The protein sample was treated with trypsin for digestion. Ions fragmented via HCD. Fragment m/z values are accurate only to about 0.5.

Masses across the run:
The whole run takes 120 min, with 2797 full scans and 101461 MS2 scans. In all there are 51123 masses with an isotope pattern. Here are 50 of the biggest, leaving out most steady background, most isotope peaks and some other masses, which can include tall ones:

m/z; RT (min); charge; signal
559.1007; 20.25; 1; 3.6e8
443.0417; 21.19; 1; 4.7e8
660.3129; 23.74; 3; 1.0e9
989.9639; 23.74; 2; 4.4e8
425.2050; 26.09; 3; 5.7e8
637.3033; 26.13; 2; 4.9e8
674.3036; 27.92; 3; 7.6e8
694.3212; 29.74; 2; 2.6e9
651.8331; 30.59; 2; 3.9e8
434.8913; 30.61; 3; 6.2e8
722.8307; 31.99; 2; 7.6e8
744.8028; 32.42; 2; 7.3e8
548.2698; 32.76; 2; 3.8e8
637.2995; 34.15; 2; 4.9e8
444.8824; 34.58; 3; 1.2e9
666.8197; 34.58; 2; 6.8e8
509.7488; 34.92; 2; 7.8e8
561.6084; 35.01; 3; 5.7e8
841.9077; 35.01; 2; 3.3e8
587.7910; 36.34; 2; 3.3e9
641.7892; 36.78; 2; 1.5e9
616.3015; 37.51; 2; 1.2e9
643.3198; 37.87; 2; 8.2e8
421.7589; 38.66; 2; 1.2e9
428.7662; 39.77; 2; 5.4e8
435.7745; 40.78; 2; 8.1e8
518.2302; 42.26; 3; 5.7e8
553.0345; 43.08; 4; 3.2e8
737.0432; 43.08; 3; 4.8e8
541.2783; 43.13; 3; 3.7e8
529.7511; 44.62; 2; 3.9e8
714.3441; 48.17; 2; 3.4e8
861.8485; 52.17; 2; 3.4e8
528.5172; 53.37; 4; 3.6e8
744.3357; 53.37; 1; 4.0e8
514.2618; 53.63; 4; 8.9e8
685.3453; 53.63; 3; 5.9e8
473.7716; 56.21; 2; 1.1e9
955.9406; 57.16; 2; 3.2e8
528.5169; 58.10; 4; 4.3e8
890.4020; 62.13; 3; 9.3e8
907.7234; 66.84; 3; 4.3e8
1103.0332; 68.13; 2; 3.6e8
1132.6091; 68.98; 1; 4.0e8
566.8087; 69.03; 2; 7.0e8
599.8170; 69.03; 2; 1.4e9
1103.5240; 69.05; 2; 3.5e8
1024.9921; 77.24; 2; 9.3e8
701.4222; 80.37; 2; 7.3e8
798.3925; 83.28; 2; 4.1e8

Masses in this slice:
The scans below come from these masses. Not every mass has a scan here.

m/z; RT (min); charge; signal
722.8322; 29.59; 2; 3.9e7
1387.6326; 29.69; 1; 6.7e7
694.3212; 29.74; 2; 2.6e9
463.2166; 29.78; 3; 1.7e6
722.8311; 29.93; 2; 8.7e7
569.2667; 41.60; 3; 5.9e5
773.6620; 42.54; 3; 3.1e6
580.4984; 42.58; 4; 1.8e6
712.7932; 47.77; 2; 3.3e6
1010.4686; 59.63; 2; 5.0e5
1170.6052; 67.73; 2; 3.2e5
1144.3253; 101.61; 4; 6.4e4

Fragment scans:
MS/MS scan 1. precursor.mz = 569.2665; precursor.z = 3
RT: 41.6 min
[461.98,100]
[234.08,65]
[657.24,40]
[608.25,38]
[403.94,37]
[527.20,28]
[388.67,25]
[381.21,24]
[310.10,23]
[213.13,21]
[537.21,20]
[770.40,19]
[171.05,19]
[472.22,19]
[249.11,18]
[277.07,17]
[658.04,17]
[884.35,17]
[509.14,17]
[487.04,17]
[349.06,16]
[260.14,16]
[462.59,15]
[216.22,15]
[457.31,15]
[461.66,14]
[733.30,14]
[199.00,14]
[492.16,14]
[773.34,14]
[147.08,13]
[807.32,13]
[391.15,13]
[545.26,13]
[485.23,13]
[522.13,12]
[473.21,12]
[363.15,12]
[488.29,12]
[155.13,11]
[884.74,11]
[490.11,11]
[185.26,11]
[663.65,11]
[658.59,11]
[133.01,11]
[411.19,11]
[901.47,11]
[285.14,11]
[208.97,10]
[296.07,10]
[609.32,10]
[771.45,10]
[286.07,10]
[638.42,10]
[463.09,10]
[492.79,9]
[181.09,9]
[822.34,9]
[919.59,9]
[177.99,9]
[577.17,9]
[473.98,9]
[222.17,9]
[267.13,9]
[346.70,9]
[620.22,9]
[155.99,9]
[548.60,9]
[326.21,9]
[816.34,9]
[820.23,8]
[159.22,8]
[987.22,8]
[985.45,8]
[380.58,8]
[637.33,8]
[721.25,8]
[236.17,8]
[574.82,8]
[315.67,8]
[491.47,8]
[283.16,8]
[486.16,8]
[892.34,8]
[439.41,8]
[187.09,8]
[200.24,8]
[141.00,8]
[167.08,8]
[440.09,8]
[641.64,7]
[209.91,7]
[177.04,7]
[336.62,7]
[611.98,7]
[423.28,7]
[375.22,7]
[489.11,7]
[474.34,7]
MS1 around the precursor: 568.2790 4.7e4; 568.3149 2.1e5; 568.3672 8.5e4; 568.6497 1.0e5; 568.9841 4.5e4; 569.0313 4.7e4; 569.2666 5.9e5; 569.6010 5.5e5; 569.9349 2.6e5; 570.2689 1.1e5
Ion assignments: {"y1 +K": 147.08, "y2 +S": 234.08, "y3 +N(+0.98)": 349.06, "y4 +C(+57.02)": 509.14, "y5 +V": 608.25, "y6 +I": 721.25, "y7 +T": 822.34, "b2 +FE": 277.07, "b4 +AH": 485.23, "b6 +GD": 657.24, "b7 +I": 770.40, "b8 +N": 884.35, "b9 +T": 985.45, "y4-NH3": 492.16, "a2": 249.11, "y5 13C": 609.32, "b6 13C": 658.04, "b7 13C": 771.45}
First choice: FEAHGDINTIVC(+57.02)N(+0.98)SK
Match probability: 0.99

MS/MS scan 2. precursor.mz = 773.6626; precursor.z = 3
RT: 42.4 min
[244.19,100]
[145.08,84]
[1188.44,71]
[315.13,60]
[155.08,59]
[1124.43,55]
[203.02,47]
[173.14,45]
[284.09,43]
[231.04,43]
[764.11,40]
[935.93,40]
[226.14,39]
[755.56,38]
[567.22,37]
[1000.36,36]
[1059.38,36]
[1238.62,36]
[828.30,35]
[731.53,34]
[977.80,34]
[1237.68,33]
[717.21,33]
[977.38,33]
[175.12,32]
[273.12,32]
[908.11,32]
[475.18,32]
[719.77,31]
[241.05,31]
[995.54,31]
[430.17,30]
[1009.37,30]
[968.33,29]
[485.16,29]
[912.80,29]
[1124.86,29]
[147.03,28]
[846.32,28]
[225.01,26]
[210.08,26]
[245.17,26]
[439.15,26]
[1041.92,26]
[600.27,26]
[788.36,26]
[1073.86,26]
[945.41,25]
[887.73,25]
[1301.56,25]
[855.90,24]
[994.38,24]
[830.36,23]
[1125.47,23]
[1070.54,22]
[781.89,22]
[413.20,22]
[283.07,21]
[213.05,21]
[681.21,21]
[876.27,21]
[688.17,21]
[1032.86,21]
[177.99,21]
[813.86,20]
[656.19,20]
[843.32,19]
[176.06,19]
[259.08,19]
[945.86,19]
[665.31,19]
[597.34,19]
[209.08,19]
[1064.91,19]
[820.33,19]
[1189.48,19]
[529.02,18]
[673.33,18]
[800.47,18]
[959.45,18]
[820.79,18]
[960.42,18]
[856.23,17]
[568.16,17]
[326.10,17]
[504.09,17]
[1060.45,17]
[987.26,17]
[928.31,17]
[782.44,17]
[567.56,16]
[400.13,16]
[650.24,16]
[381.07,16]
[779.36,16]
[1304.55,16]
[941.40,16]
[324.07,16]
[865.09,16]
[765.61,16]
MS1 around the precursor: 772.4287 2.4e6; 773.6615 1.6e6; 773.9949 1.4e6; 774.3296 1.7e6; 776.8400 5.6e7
Ion assignments: {"y1 +K": 147.03, "y2 +P": 244.19, "y3 +A": 315.13, "y4 +D": 430.17, "y5 +H": 567.22, "y7 +EM(+15.99)": 843.32, "y9 +SE": 1059.38, "y10 +E": 1188.44, "y11 +I": 1301.56, "y12++ +H": 719.77, "y14++ +TS": 813.86, "y17++ +EDF": 1009.37, "y18++ +E": 1073.86, "y19++ +T": 1124.43, "b2 +AT": 173.14, "b16++": 945.86, "y2-H2O": 226.14, "b2-H2O": 155.08, "a2": 145.08, "b3-H2O or y5++": 284.09, "y4-NH3 or b4-H2O": 413.20, "b12-H2O++ or a6": 665.31, "b9-H2O or y17-H2O++": 1000.36, "y9 13C": 1060.45, "y10 13C": 1189.48}
First choice: ATEEDFTSHIESEEM(+15.99)HDAPK
Match probability: 0.99

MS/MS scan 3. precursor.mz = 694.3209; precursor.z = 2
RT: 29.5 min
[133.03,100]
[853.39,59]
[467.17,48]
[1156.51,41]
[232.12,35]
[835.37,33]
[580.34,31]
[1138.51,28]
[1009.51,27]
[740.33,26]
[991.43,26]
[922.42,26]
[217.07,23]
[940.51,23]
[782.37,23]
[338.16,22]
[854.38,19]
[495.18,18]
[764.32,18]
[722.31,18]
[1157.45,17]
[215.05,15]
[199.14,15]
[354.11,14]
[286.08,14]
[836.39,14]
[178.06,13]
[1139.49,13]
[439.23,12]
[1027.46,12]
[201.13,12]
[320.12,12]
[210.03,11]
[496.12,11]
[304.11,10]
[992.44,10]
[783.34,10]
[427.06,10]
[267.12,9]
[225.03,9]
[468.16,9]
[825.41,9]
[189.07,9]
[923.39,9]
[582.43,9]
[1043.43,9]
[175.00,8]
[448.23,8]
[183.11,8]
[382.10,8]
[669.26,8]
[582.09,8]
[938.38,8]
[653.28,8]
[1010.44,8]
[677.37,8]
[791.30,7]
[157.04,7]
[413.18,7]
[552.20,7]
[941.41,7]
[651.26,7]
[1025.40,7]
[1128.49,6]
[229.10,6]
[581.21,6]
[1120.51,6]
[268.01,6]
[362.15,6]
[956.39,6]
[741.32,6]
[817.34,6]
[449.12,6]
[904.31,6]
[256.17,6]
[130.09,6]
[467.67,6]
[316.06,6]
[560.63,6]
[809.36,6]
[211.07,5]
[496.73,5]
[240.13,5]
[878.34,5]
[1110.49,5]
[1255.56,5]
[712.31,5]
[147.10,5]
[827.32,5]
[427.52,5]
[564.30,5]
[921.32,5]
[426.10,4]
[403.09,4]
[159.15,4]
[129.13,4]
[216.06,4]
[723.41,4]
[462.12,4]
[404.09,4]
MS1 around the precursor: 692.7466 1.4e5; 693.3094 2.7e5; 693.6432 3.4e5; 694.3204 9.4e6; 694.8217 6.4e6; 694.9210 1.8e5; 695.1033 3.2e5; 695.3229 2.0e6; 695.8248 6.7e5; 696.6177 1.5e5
Ion assignments: {"y1 +N": 133.03, "y2 +V": 232.12, "y4 +SE": 448.23, "y9": 921.32, "b2 +IS": 201.13, "b3 +H": 338.16, "b4 +E": 467.17, "b5 +L": 580.34, "b7 +DS": 782.37, "b8 +A": 853.39, "b9 +S": 940.51, "b10 +S": 1027.46, "b11 +E": 1156.51, "b12 +V": 1255.56, "y2-NH3": 215.05, "y8-NH3": 791.30, "y9-NH3": 904.31, "b2-H2O": 183.11, "b3-H2O": 320.12, "b6-H2O": 677.37, "b7-H2O": 764.32, "b8-H2O": 835.37, "b9-H2O": 922.42, "b10-H2O": 1009.51, "b11-H2O": 1138.51, "a4": 439.23, "a8": 825.41, "a11": 1128.49, "b5 13C": 581.21, "b7 13C": 783.34, "b8-H2O 13C": 836.39, "b8 13C": 854.38, "b9-H2O 13C": 923.39, "b9 13C": 941.41, "b10-H2O 13C": 1010.44, "b11-H2O 13C": 1139.49, "b11 13C": 1157.45}
First choice: ISHELDSASSEVN
Match probability: 0.99

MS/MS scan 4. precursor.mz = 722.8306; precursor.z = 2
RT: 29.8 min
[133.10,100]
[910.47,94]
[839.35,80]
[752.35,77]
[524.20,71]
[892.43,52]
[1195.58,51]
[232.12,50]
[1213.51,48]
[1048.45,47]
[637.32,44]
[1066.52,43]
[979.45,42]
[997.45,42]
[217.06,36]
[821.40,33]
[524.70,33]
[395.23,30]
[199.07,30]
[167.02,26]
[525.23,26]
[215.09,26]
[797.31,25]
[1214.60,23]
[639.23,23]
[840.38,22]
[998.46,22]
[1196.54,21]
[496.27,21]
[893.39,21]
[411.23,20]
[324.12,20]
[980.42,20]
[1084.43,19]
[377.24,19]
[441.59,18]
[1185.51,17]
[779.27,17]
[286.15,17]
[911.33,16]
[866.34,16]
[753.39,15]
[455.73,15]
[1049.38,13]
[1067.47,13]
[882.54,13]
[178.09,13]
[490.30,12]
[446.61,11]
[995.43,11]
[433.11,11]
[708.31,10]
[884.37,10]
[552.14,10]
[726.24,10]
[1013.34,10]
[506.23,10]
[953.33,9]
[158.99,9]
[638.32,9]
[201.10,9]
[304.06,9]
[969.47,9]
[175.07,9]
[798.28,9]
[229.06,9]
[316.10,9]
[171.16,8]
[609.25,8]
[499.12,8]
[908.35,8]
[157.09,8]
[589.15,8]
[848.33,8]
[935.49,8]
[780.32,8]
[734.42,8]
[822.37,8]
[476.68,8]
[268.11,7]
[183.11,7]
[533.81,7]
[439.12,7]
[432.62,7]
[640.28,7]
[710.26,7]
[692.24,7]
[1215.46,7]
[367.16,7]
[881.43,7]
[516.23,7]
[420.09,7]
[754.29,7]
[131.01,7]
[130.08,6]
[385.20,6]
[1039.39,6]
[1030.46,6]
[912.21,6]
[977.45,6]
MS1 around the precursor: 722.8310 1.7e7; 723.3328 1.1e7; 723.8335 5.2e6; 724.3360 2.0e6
Relative to scan 3, this peptide measures about 57.02 Da heavier. Shared peaks include scan 3's b2, y1 and y2. Shifted by that mass: that scan's b3 to 395.23, b4 to 524.20, b5 to 637.32, b7 to 839.35, b8 to 910.47.
Ion assignments: {"y1 +N": 133.10, "y2 +V": 232.12, "b2 +IS": 201.10, "b3 +H(+57.02)": 395.23, "b4 +E": 524.20, "b5 +L": 637.32, "b6 +D": 752.35, "b7 +S": 839.35, "b8 +A": 910.47, "b9 +S": 997.45, "b10 +S": 1084.43, "b11 +E": 1213.51, "y2-NH3": 215.09, "b2-H2O": 183.11, "b3-H2O": 377.24, "b4-H2O": 506.23, "b6-H2O": 734.42, "b7-H2O": 821.40, "b8-H2O": 892.43, "b9-H2O": 979.45, "b10-H2O": 1066.52, "a3": 367.16, "a4": 496.27, "a5": 609.25, "a9": 969.47, "a11": 1185.51, "b5 13C": 638.32, "b6 13C": 753.39, "b7 13C": 840.38, "b8-H2O 13C": 893.39, "b8 13C": 911.33, "b9-H2O 13C": 980.42, "b9 13C": 998.46, "b10-H2O 13C": 1067.47, "b11 13C": 1214.60}
First choice: ISH(+57.02)ELDSASSEVN
Match probability: 0.70

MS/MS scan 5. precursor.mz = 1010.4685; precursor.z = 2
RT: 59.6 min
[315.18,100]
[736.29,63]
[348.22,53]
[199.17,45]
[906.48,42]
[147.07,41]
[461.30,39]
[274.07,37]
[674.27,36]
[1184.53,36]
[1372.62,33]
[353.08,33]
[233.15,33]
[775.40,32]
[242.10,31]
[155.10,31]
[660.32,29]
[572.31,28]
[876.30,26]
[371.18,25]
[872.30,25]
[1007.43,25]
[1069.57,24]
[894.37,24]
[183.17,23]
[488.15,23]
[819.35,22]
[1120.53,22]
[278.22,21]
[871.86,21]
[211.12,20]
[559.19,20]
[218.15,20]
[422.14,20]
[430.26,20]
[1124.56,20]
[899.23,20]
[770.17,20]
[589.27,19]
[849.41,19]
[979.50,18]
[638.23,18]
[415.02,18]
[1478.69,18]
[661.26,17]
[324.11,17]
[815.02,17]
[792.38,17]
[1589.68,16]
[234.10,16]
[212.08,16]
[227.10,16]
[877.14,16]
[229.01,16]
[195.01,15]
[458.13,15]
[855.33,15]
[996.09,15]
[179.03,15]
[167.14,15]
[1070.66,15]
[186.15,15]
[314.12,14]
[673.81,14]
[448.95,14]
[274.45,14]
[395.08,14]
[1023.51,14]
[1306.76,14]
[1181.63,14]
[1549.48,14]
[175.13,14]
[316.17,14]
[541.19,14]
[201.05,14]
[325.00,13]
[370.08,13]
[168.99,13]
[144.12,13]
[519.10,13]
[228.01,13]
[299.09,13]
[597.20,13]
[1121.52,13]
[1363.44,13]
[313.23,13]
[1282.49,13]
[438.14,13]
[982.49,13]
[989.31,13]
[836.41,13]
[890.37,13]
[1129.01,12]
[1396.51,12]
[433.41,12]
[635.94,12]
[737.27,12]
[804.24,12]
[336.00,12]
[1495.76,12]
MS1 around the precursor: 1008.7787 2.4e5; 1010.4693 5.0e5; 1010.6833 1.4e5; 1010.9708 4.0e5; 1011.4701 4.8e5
Ion assignments: {"y1 +K": 147.07, "y2 +S": 234.10, "y3 +N": 348.22, "y4 +I": 461.30, "y5 +Q": 589.27, "y6 +F": 736.29, "y7 +I": 849.41, "y8 +G": 906.48, "y9 +Y": 1069.57, "y10 +D": 1184.53, "y12 +ST": 1372.62, "y16++": 871.86, "b2 +YN": 278.22, "b5 +PGS": 519.10, "b8 +EST": 836.41, "y5-NH3": 572.31, "b8-NH3": 819.35, "y6 13C": 737.27, "y9 13C": 1070.66}
First choice: YNPGSESTDYGIFQINSK
Match probability: 0.99

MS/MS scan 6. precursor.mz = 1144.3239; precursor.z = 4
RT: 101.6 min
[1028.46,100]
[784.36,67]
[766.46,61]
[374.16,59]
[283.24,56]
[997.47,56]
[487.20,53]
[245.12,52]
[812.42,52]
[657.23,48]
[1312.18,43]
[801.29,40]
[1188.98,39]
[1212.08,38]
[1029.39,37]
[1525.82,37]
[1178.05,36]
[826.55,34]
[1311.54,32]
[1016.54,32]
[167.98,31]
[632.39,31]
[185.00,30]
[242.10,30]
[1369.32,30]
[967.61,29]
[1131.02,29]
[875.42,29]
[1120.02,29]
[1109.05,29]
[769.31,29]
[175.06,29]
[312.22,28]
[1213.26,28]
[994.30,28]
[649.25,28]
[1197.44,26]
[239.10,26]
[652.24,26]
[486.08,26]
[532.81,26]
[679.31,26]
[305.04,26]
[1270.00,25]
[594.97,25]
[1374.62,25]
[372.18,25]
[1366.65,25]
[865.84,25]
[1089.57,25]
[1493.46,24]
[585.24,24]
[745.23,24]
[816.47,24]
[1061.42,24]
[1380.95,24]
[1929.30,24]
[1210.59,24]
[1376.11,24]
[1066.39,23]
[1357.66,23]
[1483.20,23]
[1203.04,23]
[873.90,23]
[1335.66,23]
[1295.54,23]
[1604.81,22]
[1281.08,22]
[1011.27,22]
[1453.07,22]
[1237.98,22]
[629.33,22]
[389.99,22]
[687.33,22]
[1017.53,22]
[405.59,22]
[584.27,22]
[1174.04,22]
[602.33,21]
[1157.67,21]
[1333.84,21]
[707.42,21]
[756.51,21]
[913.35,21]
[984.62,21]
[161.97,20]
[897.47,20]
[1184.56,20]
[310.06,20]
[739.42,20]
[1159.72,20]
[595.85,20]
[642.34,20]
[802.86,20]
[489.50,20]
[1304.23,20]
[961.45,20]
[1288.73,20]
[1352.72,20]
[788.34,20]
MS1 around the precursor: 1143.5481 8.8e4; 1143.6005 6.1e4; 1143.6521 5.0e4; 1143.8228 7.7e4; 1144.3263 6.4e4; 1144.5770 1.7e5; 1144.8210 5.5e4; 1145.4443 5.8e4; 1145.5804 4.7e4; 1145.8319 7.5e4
Ion assignments: {"y1 +R": 175.06, "y20++": 1174.04, "y22++ +GA": 1237.98, "y27+++": 1061.42, "y10-NH3": 1295.54, "y26-H2O++": 1525.82}
First choice: AVRAARPC(+57.02)LLALVLC(+57.02)SC(+57.02)WGALAEVAPRPSNGC(+57.02)PSRC(+57.02)LC(+57.02)FR as its M+2 isotope
Match probability: 0.85

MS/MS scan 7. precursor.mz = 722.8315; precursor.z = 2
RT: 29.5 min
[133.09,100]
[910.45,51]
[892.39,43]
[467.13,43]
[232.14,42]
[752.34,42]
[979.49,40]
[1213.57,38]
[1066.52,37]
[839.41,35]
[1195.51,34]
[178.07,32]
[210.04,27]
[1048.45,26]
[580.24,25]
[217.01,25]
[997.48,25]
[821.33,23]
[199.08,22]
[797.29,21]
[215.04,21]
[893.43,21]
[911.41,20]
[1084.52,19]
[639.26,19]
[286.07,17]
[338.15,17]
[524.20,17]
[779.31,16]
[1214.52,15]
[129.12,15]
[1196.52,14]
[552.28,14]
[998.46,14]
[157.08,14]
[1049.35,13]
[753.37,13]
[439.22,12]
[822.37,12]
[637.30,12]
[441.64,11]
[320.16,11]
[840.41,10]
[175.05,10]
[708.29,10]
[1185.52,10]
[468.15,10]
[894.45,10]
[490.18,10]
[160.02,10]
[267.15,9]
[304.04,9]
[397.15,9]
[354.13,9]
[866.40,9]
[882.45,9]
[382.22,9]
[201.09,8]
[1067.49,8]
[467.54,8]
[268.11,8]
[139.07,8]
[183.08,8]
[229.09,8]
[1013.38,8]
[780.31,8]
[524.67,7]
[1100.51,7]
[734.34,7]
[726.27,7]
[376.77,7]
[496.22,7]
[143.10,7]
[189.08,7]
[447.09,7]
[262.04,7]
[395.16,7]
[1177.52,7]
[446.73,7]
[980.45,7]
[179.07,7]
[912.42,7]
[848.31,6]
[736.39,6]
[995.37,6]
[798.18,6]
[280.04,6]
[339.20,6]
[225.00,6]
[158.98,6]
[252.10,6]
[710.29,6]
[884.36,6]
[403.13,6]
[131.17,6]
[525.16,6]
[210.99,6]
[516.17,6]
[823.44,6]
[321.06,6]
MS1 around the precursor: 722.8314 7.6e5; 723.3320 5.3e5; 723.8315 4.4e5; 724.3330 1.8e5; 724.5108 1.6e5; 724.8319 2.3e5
Compared with scan 3, this peptide measures about 57.02 Da heavier. Shared peaks include scan 3's b2, b3, b4, b5, y1 and y2. Shifted by that mass: that scan's b7 to 839.41, b8 to 910.45, b9 to 997.48, b10 to 1084.52, b11 to 1213.57.
Ion assignments: {"y1 +N": 133.09, "y2 +V": 232.14, "b2 +IS": 201.09, "b3 +H": 338.15, "b4 +E": 467.13, "b5 +L": 580.24, "b6 +D(+57.02)": 752.34, "b7 +S": 839.41, "b8 +A": 910.45, "b9 +S": 997.48, "b10 +S": 1084.52, "b11 +E": 1213.57, "y8-NH3": 848.31, "b2-H2O": 183.08, "b3-H2O": 320.16, "b6-H2O": 734.34, "b7-H2O": 821.33, "b8-H2O": 892.39, "b9-H2O": 979.49, "b10-H2O": 1066.52, "b11-H2O": 1195.51, "a4": 439.22, "a5": 552.28, "a8": 882.45, "a11": 1185.52, "b6 13C": 753.37, "b7-H2O 13C": 822.37, "b7 13C": 840.41, "b8-H2O 13C": 893.43, "b8 13C": 911.41, "b9-H2O 13C": 980.45, "b9 13C": 998.46, "b10-H2O 13C": 1067.49, "b11-H2O 13C": 1196.52, "b11 13C": 1214.52}
First choice: ISHELD(+57.02)SASSEVN
Match probability: 0.65
Not ruled out: ISHE(+57.02)LDSASSEVN (0.10)
Positional isomers that this scan does not fully resolve.

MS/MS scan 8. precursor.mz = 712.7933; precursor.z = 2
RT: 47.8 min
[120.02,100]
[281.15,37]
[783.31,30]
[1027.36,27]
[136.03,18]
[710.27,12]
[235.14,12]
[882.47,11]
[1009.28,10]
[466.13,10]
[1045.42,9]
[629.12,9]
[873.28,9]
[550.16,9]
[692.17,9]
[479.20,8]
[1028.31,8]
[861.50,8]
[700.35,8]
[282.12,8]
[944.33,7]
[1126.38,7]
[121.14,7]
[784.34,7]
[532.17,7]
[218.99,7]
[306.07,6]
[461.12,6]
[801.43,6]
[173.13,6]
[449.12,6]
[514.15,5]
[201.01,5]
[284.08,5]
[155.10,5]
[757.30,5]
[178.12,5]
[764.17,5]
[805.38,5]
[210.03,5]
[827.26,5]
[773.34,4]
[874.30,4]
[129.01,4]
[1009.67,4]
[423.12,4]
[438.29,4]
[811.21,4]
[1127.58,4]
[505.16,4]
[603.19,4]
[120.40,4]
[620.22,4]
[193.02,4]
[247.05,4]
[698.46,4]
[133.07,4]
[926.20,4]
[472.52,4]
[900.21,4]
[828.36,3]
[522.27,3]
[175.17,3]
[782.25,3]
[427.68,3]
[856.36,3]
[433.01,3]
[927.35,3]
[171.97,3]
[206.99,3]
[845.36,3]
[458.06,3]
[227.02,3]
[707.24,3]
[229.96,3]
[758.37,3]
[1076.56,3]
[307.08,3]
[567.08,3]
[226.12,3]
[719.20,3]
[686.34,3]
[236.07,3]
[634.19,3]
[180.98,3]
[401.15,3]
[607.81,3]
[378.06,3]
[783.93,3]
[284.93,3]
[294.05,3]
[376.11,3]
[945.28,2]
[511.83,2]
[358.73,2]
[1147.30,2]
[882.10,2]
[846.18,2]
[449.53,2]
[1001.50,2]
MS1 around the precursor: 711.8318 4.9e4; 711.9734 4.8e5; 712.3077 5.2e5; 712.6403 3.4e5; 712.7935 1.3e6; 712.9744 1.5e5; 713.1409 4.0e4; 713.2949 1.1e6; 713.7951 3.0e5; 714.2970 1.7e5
Ion assignments: {"y2 +FD": 281.15, "b4": 479.20, "b5 +A": 550.16, "b6 +C(+57.02)": 710.27, "b7 +Y": 873.28, "b8 +A": 944.33, "b9 +T": 1045.42, "b2-H2O": 227.02, "b4-H2O": 461.12, "b5-H2O": 532.17, "b6-H2O": 692.17, "b9-H2O": 1027.36, "b10-H2O": 1126.38, "a5": 522.27, "a7": 845.36, "immonium F": 120.02, "immonium Y": 136.03, "b7 13C": 874.30, "b8 13C": 945.28, "b9-H2O 13C": 1028.31}
First choice: EDPHAC(+57.02)YATVFD
Match probability: 0.99

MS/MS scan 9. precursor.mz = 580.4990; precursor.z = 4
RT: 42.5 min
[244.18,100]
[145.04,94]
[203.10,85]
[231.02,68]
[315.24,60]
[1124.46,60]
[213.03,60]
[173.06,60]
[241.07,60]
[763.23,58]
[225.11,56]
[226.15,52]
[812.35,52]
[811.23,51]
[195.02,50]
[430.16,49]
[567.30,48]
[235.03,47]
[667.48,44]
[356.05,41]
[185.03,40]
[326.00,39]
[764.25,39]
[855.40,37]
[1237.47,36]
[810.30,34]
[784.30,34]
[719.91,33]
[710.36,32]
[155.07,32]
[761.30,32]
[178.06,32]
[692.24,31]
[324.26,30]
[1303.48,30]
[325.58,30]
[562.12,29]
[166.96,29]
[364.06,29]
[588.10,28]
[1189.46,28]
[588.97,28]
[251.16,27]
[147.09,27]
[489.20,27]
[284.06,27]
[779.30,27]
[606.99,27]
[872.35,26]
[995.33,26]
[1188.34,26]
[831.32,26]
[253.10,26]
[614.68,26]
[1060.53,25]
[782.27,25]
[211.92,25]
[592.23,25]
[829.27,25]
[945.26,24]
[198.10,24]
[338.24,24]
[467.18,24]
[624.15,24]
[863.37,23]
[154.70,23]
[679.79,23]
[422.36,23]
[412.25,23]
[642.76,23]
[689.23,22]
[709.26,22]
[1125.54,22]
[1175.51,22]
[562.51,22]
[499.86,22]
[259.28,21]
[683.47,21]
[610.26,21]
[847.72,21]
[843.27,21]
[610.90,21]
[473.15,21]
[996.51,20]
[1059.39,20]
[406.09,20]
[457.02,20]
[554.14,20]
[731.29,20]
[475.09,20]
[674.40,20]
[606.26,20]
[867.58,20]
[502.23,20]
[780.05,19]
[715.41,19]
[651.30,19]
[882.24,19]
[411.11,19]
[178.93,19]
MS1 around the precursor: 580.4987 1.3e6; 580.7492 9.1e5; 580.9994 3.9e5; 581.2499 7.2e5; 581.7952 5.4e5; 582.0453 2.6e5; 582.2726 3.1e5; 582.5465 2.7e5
The same neutral mass as scan 2, at another charge and at about the same time. Recurring here: scan 2's y2, y3, y4, y5, y7, y9, y12++ and y19++.
Ion assignments: {"y1 +K": 147.09, "y2 +P": 244.18, "y3 +A": 315.24, "y4 +D": 430.16, "y5 +H": 567.30, "y7 +EM(+15.99)": 843.27, "y7++": 422.36, "y9 +SE": 1059.39, "y11++ +IE": 651.30, "y12++ +H": 719.91, "y13++ +S": 763.23, "y19++": 1124.46, "b2 +AT": 173.06, "b12++": 674.40, "y4-H2O": 412.25, "b2-H2O": 155.07, "b8-H2O": 863.37, "a2": 145.04, "b3-H2O or y5++": 284.06, "y16++ or b16++": 945.26}
First choice: ATEEDFTSHIESEEM(+15.99)HDAPK
Match probability: 0.99

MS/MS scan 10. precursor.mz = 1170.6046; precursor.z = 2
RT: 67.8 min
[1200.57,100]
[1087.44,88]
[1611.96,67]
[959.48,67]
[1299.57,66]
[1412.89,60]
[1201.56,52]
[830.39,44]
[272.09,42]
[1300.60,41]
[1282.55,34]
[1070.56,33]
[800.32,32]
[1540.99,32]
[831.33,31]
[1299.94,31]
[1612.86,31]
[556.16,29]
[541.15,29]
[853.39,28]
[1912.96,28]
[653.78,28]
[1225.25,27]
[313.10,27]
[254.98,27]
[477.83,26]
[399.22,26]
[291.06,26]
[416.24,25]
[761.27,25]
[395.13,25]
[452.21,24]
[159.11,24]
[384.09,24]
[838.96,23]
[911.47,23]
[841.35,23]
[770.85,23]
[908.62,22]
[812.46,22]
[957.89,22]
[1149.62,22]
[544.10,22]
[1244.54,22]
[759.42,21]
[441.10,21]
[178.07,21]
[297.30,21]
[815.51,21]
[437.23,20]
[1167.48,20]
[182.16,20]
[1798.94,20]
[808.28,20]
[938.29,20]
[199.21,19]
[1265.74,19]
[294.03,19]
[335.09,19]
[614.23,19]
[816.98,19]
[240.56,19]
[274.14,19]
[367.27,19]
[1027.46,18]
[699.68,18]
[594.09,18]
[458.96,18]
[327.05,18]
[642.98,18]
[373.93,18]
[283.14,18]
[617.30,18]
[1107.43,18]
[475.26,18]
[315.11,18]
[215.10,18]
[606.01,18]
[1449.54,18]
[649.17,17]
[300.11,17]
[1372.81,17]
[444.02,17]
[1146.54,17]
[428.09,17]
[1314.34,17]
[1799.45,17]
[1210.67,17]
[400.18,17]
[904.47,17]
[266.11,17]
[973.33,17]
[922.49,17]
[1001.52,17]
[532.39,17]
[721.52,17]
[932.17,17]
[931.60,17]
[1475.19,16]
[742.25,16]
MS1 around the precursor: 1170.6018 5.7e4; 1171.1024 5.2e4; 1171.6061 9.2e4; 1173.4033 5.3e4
Ion assignments: {"y5": 532.39, "y7 +QV": 759.42, "y8 +A": 830.39, "y9 +E": 959.48, "y10 +Q": 1087.44, "y11 +I": 1200.57, "y12 +V": 1299.57, "y13 +L": 1412.89, "y14 +Q": 1540.99, "y15 +A": 1611.96, "y18 +DGE": 1912.96, "b2 +WI": 300.11, "b3 +Q": 428.09, "b7": 800.32, "y2-NH3": 215.10, "y6-NH3": 614.23, "y8-H2O": 812.46, "y10-NH3": 1070.56, "b8-NH3": 911.47, "a2": 272.09, "y11 13C": 1201.56, "y15 13C": 1612.86}
First choice: WIQDGEAQLVIQEAQVTQAGR
Match probability: 0.99

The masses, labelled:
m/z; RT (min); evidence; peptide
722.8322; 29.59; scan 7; ISHELD(+57.02)SASSEVN (uncertain)
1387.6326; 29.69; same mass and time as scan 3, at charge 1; ISHELDSASSEVN
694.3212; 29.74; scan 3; ISHELDSASSEVN
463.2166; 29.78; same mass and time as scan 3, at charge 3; ISHELDSASSEVN
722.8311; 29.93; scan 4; ISH(+57.02)ELDSASSEVN (uncertain)
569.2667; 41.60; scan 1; FEAHGDINTIVC(+57.02)N(+0.98)SK
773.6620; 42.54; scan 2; ATEEDFTSHIESEEM(+15.99)HDAPK
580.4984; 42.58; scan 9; ATEEDFTSHIESEEM(+15.99)HDAPK
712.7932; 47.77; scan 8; EDPHAC(+57.02)YATVFD
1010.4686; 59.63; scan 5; YNPGSESTDYGIFQINSK
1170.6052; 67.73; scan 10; WIQDGEAQLVIQEAQVTQAGR
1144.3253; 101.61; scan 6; AVRAARPC(+57.02)LLALVLC(+57.02)SC(+57.02)WGALAEVAPRPSNGC(+57.02)PSRC(+57.02)LC(+57.02)FR as its M+2 isotope